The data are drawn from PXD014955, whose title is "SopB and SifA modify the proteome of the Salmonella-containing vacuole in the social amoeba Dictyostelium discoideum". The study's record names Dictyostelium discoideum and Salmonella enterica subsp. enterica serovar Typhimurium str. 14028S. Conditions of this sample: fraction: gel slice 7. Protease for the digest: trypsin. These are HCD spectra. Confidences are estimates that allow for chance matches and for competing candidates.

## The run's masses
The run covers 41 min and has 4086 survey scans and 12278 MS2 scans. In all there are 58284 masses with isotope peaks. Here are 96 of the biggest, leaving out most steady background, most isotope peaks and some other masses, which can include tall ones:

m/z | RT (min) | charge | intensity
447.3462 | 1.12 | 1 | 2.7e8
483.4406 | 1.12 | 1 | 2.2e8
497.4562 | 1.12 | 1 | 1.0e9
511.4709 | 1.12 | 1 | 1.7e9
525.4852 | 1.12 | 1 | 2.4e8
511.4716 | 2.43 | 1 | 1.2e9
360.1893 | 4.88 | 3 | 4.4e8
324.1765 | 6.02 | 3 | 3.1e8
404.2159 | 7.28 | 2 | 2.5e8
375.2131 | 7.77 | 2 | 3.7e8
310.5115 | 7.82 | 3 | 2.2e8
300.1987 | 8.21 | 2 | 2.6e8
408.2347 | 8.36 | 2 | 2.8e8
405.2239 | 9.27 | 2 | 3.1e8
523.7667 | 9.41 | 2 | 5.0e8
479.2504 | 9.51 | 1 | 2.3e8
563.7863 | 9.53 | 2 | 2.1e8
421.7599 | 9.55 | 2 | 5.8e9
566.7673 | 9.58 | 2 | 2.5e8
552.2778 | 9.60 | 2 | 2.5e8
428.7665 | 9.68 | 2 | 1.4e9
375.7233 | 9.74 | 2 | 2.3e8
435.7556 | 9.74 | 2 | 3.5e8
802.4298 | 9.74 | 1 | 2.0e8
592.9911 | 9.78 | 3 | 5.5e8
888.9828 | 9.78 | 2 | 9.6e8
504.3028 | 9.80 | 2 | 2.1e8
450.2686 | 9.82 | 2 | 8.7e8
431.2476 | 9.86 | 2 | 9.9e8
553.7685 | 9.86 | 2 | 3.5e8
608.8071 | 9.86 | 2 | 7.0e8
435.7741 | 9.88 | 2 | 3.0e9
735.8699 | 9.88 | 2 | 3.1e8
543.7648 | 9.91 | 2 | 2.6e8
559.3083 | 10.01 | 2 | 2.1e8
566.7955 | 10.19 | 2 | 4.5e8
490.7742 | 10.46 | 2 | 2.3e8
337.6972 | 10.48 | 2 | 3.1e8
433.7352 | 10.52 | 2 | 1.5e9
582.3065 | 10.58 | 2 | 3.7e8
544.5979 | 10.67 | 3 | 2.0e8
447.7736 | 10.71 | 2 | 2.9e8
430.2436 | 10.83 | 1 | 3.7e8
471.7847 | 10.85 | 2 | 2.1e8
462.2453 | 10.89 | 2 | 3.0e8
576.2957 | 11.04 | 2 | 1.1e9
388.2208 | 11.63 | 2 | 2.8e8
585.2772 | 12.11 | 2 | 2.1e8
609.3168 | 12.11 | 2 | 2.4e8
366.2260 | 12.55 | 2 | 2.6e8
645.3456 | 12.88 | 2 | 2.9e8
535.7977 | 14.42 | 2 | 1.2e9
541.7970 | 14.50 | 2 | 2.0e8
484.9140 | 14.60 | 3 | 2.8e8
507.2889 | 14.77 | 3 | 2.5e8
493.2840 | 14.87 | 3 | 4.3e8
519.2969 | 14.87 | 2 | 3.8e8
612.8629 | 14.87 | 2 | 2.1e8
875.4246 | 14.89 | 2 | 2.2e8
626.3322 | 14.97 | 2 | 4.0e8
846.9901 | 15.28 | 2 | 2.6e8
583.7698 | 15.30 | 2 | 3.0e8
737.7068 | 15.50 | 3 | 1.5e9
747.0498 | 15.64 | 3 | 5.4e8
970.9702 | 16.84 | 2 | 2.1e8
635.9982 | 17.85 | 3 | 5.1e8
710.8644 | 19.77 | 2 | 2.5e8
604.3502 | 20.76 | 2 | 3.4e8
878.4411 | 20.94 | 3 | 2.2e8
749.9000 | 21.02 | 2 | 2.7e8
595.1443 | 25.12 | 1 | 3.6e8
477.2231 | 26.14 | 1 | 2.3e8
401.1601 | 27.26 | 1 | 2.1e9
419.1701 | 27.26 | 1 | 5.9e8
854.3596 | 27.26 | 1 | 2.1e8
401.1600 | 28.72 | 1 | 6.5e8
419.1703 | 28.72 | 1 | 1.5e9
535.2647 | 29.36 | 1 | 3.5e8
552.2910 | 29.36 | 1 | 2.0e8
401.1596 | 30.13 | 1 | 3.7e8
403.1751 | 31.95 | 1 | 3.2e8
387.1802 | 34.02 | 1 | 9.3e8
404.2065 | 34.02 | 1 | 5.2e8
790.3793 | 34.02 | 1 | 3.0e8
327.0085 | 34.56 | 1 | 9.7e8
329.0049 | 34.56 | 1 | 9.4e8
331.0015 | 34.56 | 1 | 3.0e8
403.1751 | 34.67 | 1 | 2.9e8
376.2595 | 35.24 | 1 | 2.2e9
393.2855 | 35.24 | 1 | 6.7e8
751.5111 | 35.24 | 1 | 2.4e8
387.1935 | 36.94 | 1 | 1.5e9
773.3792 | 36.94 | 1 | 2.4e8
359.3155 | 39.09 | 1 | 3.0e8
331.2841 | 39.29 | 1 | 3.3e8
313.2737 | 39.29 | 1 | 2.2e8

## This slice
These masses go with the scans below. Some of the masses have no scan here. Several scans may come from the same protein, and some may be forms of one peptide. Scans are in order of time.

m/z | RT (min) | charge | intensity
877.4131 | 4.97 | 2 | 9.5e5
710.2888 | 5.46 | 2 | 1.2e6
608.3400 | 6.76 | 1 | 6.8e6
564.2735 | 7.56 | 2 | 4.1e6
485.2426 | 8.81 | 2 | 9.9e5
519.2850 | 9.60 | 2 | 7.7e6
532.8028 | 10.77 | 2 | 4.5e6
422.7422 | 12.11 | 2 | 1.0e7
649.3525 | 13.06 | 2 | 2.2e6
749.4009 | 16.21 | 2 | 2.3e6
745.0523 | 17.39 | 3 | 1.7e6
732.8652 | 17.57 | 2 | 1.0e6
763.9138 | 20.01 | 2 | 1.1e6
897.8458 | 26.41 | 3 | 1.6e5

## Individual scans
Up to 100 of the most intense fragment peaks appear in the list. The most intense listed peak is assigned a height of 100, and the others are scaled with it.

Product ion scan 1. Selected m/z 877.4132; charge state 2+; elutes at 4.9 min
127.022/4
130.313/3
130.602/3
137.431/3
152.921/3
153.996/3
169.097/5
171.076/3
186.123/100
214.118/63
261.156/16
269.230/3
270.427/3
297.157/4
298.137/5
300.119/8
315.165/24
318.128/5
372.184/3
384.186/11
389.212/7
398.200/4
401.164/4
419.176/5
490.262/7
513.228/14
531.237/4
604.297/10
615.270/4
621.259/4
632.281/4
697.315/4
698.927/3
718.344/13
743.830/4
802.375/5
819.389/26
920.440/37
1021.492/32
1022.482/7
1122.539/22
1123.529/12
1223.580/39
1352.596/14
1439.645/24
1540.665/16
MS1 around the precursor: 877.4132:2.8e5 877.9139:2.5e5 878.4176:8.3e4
Best match: NVTSETTTTTNNTQNK, 0.99
Source protein: Eukaryotic translation initiation factor 4E (eif4e, Q55FE0)
Peak identities: [(261.156, "y2"), (389.212, "y3"), (490.262, "y4"), (604.297, "y5"), (718.344, "y6"), (819.389, "y7"), (920.440, "y8"), (1021.492, "y9"), (1122.539, "y10"), (1223.580, "y11"), (1352.596, "y12"), (1439.645, "y13"), (214.118, "b2"), (315.165, "b3"), (531.237, "b5"), (632.281, "b6"), (372.184, "y3-NH3"), (802.375, "y7-NH3"), (297.157, "b3-H2O"), (298.137, "b3-NH3"), (384.186, "b4-H2O"), (513.228, "b5-H2O"), (615.270, "b6-NH3"), (186.123, "a2"), (300.119, "int TSE-H2O"), (318.128, "int TSE"), (419.176, "int TSET")]

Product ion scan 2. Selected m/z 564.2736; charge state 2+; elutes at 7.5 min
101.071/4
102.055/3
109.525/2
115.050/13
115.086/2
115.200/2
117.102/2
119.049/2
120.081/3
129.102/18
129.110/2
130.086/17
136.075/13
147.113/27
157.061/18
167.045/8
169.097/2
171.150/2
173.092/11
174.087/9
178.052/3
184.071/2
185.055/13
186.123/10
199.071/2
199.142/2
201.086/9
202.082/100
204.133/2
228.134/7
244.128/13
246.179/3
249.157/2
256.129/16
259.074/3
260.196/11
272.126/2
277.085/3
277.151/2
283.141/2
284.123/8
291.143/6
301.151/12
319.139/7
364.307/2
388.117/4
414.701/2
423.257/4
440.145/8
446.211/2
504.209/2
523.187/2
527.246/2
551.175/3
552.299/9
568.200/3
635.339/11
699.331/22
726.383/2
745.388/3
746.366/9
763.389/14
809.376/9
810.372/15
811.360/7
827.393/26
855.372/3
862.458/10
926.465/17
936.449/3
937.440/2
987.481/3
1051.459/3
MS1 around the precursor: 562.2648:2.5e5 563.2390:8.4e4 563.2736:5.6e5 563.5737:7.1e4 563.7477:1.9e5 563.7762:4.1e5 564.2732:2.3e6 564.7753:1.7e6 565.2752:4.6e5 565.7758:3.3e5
Best match: SNVQM[Oxidation]EYIK, 0.99
Source protein: Annexin A7 (nxnA, P24639)
Peak identities: [(147.113, "y1"), (260.196, "y2"), (423.257, "y3"), (552.299, "y4"), (699.331, "y5"), (827.393, "y6"), (926.465, "y7"), (202.082, "b2"), (301.151, "b3"), (129.102, "y1-H2O"), (130.086, "y1-NH3"), (635.339, "y5-CH4SO"), (809.376, "y6-H2O"), (810.372, "y6-NH3"), (184.071, "b2-H2O"), (185.055, "b2-NH3"), (283.141, "b3-H2O"), (284.123, "b3-NH3"), (174.087, "a2"), (228.134, "int VQ"), (249.157, "int YI-CO"), (259.074, "int M[Oxidation]E-H2O"), (277.085, "int M[Oxidation]E"), (277.151, "int YI"), (440.145, "int M[Oxidation]EY"), (504.209, "int VQM[Oxidation]E"), (101.071, "Imm-Q"), (102.055, "Imm-E"), (136.075, "Imm-Y")]

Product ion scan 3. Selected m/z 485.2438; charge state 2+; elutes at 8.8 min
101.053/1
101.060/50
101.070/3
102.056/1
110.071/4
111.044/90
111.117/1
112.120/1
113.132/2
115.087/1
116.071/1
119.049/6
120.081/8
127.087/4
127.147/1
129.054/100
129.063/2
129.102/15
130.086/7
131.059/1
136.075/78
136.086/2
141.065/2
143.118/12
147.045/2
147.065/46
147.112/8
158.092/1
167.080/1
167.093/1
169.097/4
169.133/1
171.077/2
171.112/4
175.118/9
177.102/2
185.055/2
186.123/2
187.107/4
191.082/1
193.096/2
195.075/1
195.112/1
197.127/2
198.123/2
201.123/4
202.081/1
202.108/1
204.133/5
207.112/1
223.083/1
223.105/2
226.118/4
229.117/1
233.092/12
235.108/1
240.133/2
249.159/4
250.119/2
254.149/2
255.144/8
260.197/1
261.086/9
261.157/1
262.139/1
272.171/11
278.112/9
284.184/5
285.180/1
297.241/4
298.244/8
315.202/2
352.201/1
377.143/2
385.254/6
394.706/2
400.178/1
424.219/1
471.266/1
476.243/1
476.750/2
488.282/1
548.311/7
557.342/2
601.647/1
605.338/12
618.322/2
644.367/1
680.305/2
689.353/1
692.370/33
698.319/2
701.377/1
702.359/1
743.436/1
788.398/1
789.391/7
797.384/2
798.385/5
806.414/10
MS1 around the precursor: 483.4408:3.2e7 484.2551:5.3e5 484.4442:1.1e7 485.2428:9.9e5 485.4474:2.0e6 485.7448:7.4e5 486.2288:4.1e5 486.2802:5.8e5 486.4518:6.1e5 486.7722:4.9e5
Best match: YNSGYIPR, 0.99
Source protein: Calcium-binding mitochondrial carrier protein (mcfO, Q54RB9)
Peak identities: [(175.118, "y1"), (272.171, "y2"), (385.254, "y3"), (548.311, "y4"), (605.338, "y5"), (692.370, "y6"), (806.414, "y7"), (278.112, "b2"), (158.092, "y1-NH3"), (255.144, "y2-NH3"), (788.398, "y7-H2O"), (789.391, "y7-NH3"), (394.706, "y7-H2O++"), (261.086, "b2-NH3"), (680.305, "b6-H2O"), (250.119, "a2"), (136.075, "Imm-Y")]

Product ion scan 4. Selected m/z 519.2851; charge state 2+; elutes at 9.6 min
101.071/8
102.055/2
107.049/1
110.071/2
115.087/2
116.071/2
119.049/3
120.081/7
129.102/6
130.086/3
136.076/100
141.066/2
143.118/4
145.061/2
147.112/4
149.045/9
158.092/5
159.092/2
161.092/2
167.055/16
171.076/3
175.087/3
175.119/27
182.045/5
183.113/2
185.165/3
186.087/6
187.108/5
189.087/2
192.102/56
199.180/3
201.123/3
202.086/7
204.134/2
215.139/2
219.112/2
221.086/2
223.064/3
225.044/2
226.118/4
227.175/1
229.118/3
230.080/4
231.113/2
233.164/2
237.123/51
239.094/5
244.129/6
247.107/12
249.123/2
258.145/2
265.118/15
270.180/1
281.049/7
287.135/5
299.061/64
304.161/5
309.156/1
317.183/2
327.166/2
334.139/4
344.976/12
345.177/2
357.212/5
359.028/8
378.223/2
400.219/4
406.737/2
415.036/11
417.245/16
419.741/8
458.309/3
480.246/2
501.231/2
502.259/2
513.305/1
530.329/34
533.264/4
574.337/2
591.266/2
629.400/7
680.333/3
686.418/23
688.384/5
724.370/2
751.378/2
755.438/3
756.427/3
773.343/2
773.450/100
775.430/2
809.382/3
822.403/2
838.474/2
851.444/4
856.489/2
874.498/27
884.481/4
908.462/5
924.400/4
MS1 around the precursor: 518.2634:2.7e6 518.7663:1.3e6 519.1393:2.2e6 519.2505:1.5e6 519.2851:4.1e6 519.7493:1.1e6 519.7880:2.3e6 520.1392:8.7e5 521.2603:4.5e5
Best match: YTSGVIIER, 0.99
Source protein: Large ribosomal subunit protein mL46 (DDB_G0290311, Q54G88)
Peak identities: [(175.119, "y1"), (304.161, "y2"), (417.245, "y3"), (530.329, "y4"), (629.400, "y5"), (686.418, "y6"), (773.450, "y7"), (874.498, "y8"), (265.118, "b2"), (158.092, "y1-NH3"), (287.135, "y2-NH3"), (400.219, "y3-NH3"), (513.305, "y4-NH3"), (755.438, "y7-H2O"), (756.427, "y7-NH3"), (378.223, "y7-H2O++"), (856.489, "y8-H2O"), (247.107, "b2-H2O"), (334.139, "b3-H2O"), (237.123, "a2"), (145.061, "int SG"), (161.092, "int TS-CO"), (171.076, "int TS-H2O"), (189.087, "int TS"), (199.180, "int II-CO"), (226.118, "int SGV-H2O"), (227.175, "int II"), (244.129, "int SGV"), (270.180, "int GVI"), (345.177, "int TSGV"), (357.212, "int SGVI"), (102.055, "Imm-E"), (136.076, "Imm-Y")]

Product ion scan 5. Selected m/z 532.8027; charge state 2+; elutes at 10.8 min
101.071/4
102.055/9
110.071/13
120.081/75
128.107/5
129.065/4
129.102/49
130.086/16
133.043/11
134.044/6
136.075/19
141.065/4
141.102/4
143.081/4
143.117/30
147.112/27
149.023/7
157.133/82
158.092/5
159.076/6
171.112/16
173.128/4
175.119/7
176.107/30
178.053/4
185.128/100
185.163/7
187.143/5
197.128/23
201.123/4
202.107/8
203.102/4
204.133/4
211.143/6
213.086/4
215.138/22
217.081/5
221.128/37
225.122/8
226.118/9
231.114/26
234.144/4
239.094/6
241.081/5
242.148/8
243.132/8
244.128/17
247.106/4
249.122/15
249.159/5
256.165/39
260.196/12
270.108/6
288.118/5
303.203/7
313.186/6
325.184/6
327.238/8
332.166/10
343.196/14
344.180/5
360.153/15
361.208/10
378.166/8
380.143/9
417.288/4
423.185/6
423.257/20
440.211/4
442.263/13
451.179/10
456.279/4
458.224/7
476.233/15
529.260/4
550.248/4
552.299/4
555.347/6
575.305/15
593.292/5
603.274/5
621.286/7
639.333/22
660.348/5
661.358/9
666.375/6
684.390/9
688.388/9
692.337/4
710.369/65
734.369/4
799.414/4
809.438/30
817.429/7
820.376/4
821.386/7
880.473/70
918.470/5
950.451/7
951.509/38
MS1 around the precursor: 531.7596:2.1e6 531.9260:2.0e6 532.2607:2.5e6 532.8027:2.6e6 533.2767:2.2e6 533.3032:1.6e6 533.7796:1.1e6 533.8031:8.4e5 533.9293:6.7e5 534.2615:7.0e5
Best match: IAAVASEYIK, 0.99
Source protein: Annexin A7 (nxnA, P24639)
Peak identities: [(147.112, "y1"), (260.196, "y2"), (423.257, "y3"), (552.299, "y4"), (639.333, "y5"), (710.369, "y6"), (809.438, "y7"), (880.473, "y8"), (951.509, "y9"), (185.128, "b2"), (256.165, "b3"), (129.102, "y1-H2O"), (130.086, "y1-NH3"), (157.133, "a2"), (242.148, "int AAV"), (270.108, "int ASE-H2O"), (288.118, "int ASE"), (313.186, "int AAVA"), (380.143, "int SEY"), (451.179, "int ASEY"), (102.055, "Imm-E"), (136.075, "Imm-Y")]

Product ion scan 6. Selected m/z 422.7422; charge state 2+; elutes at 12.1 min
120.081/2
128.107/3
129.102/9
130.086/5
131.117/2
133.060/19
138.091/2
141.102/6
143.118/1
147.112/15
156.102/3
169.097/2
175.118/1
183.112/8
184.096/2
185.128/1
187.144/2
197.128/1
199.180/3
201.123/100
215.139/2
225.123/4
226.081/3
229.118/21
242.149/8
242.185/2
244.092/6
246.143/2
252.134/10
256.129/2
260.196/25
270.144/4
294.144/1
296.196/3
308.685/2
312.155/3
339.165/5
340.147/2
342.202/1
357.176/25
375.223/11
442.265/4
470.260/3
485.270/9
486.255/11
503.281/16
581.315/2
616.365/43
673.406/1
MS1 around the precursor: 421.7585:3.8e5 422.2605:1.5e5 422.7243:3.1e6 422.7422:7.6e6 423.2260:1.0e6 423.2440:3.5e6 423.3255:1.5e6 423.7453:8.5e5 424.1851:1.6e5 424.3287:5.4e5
Best match: DLIQDIK, 0.95
Source protein: Annexin A7 (nxnA, P24639)
Peak identities: [(147.112, "y1"), (260.196, "y2"), (375.223, "y3"), (503.281, "y4"), (616.365, "y5"), (308.685, "y5++"), (229.118, "b2"), (342.202, "b3"), (470.260, "b4"), (129.102, "y1-H2O"), (130.086, "y1-NH3"), (242.185, "y2-H2O"), (485.270, "y4-H2O"), (486.255, "y4-NH3"), (201.123, "a2"), (442.265, "a4"), (242.149, "int IQ"), (244.092, "int QD"), (357.176, "int IQD")]

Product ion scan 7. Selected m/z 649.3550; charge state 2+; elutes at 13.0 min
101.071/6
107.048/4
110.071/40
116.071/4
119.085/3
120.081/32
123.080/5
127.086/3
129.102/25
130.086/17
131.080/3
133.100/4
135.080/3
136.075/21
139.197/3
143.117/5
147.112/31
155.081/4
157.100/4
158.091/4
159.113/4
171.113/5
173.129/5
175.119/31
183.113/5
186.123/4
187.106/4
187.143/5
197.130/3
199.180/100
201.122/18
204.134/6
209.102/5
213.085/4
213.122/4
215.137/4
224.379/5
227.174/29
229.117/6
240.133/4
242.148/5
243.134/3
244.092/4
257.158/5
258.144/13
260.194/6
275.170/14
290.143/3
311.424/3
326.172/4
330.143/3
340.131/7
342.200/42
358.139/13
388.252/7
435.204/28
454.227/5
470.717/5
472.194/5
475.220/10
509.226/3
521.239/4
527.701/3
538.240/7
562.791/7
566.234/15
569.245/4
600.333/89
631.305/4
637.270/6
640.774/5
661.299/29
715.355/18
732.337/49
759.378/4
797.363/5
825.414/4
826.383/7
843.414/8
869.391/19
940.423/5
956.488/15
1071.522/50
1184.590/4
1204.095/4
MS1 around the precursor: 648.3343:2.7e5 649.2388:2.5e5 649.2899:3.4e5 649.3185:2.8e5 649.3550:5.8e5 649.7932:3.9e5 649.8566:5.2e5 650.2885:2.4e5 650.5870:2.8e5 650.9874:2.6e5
Best match: IIDLQDPDIQK, 0.99
Source protein: Large ribosomal subunit protein mL46 (DDB_G0290311, Q54G88)
Peak identities: [(147.112, "y1"), (275.170, "y2"), (388.252, "y3"), (600.333, "y5"), (715.355, "y6"), (843.414, "y7"), (956.488, "y8"), (1071.522, "y9"), (227.174, "b2"), (342.200, "b3"), (129.102, "y1-H2O"), (130.086, "y1-NH3"), (257.158, "y2-H2O"), (258.144, "y2-NH3"), (826.383, "y7-NH3"), (199.180, "a2"), (201.122, "int ID-CO"), (213.085, "int DP"), (229.117, "int ID"), (242.148, "int LQ"), (244.092, "int QD"), (454.227, "int LQDP"), (101.071, "Imm-Q")]

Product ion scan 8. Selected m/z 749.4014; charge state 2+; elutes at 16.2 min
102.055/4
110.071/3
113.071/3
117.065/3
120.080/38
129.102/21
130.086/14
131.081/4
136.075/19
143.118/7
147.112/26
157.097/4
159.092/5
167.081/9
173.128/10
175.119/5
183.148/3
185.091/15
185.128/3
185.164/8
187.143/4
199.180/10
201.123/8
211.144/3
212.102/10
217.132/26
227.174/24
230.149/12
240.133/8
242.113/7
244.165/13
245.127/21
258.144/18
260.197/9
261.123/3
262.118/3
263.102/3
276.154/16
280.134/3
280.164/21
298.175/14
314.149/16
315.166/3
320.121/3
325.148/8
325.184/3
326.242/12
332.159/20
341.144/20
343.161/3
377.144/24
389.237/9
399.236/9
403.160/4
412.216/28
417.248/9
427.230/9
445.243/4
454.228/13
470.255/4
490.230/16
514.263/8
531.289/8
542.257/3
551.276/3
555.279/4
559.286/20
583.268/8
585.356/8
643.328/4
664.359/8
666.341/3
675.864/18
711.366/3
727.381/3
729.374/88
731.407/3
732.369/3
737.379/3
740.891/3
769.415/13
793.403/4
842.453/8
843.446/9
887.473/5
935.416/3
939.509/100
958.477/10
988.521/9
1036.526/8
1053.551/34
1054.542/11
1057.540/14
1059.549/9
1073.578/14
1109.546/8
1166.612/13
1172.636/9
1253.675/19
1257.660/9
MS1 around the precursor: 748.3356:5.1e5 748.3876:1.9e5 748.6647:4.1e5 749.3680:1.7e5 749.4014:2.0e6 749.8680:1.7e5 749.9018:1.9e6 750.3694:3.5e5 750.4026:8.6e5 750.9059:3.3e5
Best match: FPSLNPLPNEIEK, 0.99
Source protein: Large ribosomal subunit protein mL46 (DDB_G0290311, Q54G88)
Peak identities: [(147.112, "y1"), (276.154, "y2"), (389.237, "y3"), (729.374, "y6"), (842.453, "y7"), (939.509, "y8"), (470.255, "y8++"), (1053.551, "y9"), (1253.675, "y11"), (675.864, "y12++"), (245.127, "b2"), (332.159, "b3"), (445.243, "b4"), (559.286, "b5"), (769.415, "b7"), (129.102, "y1-H2O"), (130.086, "y1-NH3"), (258.144, "y2-H2O"), (711.366, "y6-H2O"), (1036.526, "y9-NH3"), (314.149, "b3-H2O"), (427.230, "b4-H2O"), (542.257, "b5-NH3"), (217.132, "a2"), (417.248, "a4"), (531.289, "a5"), (740.891, "precursor-NH3++"), (157.097, "int PS-CO"), (167.081, "int PS-H2O"), (173.128, "int SL-CO"), (183.148, "int PL-CO"), (185.091, "int PS"), (201.123, "int SL"), (211.144, "int PL"), (212.102, "int NP"), (280.164, "int PSL-H2O"), (298.175, "int PSL"), (315.166, "int SLN"), (325.184, "int LNP"), (341.144, "int PNE"), (412.216, "int PSLN"), (454.228, "int LPNE"), (551.276, "int PLPNE"), (583.268, "int PNEIE"), (664.359, "int PLPNEI"), (102.055, "Imm-E"), (120.080, "Imm-F")]

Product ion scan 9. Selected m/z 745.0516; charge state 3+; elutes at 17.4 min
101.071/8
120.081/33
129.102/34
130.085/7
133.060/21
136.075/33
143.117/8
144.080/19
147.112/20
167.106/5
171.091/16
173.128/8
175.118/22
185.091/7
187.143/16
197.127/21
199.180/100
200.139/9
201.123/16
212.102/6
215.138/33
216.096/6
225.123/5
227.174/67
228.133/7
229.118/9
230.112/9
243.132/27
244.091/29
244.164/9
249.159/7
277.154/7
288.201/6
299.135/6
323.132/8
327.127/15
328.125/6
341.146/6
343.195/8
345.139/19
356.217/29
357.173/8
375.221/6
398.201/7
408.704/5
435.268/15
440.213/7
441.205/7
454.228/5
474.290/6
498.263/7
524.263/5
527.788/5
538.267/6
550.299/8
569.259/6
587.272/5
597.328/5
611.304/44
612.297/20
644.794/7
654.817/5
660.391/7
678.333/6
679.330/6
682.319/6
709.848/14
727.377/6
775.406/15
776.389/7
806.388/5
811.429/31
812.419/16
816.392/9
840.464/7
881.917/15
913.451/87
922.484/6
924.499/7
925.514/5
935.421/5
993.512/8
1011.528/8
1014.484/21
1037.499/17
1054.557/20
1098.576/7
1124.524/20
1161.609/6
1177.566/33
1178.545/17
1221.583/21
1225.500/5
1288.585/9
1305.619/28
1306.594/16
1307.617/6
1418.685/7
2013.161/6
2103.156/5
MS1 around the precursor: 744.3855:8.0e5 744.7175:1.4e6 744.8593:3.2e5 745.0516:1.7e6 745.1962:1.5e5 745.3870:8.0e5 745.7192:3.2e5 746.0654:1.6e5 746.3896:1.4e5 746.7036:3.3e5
Best match: ILEIDQTIQYTPHEDFIR selected as M+2, 0.99
Source protein: Eukaryotic translation initiation factor 4E (eif4e, Q55FE0)
Peak identities: [(175.118, "y1"), (288.201, "y2"), (435.268, "y3"), (550.299, "y4"), (679.330, "y5"), (816.392, "y6"), (408.704, "y6++"), (913.451, "y7"), (1014.484, "y8"), (1177.566, "y9"), (1305.619, "y10"), (1418.685, "y11"), (709.848, "y11++"), (881.917, "y14++"), (227.174, "b2"), (356.217, "b3"), (1054.557, "b9"), (1288.585, "y10-NH3"), (644.794, "y10-NH3++"), (199.180, "a2"), (327.127, "int DQT-H2O"), (343.195, "int QTI"), (345.139, "int DQT"), (357.173, "int IDQ"), (101.071, "Imm-Q"), (120.081, "Imm-F"), (136.075, "Imm-Y")]

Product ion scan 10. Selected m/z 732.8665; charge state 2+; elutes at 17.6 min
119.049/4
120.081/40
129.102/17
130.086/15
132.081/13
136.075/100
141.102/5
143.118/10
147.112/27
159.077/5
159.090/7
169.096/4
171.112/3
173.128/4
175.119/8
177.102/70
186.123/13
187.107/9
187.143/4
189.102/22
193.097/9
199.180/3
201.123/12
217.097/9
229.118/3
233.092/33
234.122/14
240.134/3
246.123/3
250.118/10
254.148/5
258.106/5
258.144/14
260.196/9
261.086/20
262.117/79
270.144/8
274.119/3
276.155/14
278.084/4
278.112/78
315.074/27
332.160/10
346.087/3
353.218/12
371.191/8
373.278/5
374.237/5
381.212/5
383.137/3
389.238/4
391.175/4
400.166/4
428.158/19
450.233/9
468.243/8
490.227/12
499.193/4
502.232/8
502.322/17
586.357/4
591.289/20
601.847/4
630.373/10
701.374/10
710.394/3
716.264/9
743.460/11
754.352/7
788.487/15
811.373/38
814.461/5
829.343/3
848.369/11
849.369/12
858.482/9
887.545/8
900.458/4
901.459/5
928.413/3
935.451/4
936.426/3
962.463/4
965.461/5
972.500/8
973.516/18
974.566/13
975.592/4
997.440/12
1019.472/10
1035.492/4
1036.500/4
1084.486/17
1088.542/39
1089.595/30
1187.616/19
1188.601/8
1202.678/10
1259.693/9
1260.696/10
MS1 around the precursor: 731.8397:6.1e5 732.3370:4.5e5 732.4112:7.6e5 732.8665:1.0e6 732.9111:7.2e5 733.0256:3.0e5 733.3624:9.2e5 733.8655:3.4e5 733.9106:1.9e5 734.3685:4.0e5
Best match: YNVDDDIQELIK, 0.99
Source protein: Large ribosomal subunit protein mL46 (DDB_G0290311, Q54G88)
Peak identities: [(147.112, "y1"), (260.196, "y2"), (373.278, "y3"), (502.322, "y4"), (630.373, "y5"), (743.460, "y6"), (858.482, "y7"), (973.516, "y8"), (1088.542, "y9"), (1187.616, "y10"), (278.112, "b2"), (129.102, "y1-H2O"), (130.086, "y1-NH3"), (261.086, "b2-NH3"), (250.118, "a2"), (346.087, "int DDD"), (371.191, "int IQE"), (136.075, "Imm-Y")]

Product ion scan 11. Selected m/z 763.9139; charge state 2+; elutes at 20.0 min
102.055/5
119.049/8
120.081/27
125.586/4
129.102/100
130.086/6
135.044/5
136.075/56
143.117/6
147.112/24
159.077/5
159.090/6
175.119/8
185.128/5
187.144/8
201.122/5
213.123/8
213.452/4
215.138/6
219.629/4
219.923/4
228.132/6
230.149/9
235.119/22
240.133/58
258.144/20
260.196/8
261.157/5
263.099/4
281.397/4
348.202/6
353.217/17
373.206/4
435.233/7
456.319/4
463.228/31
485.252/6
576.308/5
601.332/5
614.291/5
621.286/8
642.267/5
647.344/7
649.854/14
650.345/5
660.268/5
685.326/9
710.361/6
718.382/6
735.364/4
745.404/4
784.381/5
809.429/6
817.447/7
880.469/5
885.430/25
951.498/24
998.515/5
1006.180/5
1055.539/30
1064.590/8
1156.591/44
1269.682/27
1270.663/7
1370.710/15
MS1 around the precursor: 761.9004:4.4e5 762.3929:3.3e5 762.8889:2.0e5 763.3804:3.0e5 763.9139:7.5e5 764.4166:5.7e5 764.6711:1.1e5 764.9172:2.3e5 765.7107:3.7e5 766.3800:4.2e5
Best match: S[Formyl]LPHIAAVASEYIK, 0.45; else [Formyl]-SLPHIAAVASEYIK, 0.40
Same sequence; the site is what is uncertain.
Source protein: Annexin A7 (nxnA, P24639)
Peak identities (best match): [(147.112, "y1"), (260.196, "y2"), (710.361, "y6"), (809.429, "y7"), (880.469, "y8"), (951.498, "y9"), (1064.590, "y10"), (601.332, "y11++"), (649.854, "y12++"), (463.228, "b4"), (576.308, "b5"), (647.344, "b6"), (718.382, "b7"), (817.447, "b8"), (129.102, "y1-H2O"), (130.086, "y1-NH3"), (201.122, "a2"), (435.233, "a4"), (240.133, "int VAS-H2O"), (258.144, "int VAS"), (348.202, "int LPH"), (102.055, "Imm-E"), (136.075, "Imm-Y")]

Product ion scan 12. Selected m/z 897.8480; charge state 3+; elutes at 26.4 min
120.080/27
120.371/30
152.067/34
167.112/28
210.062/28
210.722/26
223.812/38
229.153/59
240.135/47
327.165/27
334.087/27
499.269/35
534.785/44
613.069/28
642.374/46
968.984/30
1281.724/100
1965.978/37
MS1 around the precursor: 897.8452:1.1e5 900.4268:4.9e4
Best match: LGPM[Oxidation]DLLLAGAVAGIPAASLVTPADVIK selected as M+2, 0.60
Source protein: Calcium-binding mitochondrial carrier protein (mcfO, Q54RB9), if the peptide is right
Peak identities: [(642.374, "y6"), (1281.724, "y13"), (240.135, "int PAA"), (327.165, "int PAAS")]

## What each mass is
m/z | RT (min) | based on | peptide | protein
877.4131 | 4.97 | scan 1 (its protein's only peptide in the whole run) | NVTSETTTTTNNTQNK | eif4e (rests on one peptide)
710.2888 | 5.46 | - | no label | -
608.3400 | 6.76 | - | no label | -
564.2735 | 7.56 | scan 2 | SNVQM[Oxidation]EYIK | nxnA
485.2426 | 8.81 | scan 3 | YNSGYIPR | mcfO
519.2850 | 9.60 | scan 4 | YTSGVIIER | Large ribosomal subunit protein mL46 (Q54G88)
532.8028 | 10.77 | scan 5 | IAAVASEYIK | nxnA
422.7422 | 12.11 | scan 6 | DLIQDIK | nxnA
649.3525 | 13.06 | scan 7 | IIDLQDPDIQK | Large ribosomal subunit protein mL46 (Q54G88)
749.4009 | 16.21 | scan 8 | FPSLNPLPNEIEK | Large ribosomal subunit protein mL46 (Q54G88)
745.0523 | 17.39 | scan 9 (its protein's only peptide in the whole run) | ILEIDQTIQYTPHEDFIR selected as M+2 | eif4e (rests on one peptide)
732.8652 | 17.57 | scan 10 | YNVDDDIQELIK | Large ribosomal subunit protein mL46 (Q54G88)
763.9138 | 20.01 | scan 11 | S[Formyl]LPHIAAVASEYIK (site uncertain) | nxnA
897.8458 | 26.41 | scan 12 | LGPM[Oxidation]DLLLAGAVAGIPAASLVTPADVIK selected as M+2 (uncertain) | mcfO, if the peptide is right

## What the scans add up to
- Scans 1 and 9: 2 peptides of Eukaryotic translation initiation factor 4E (eif4e, Q55FE0). These scans cover residues 25-40 and 222-239 of its 250 residues.
- Scans 2, 5, 6 and 11: 4 peptides of Annexin A7 (nxnA, P24639). These scans cover residues 210-216, 264-272 and 347-360 of its 462 residues.
- Scans 4, 7, 8 and 10: 4 peptides of Large ribosomal subunit protein mL46 (DDB_G0290311, Q54G88). These scans cover residues 84-94, 131-152 and 288-299 of its 361 residues.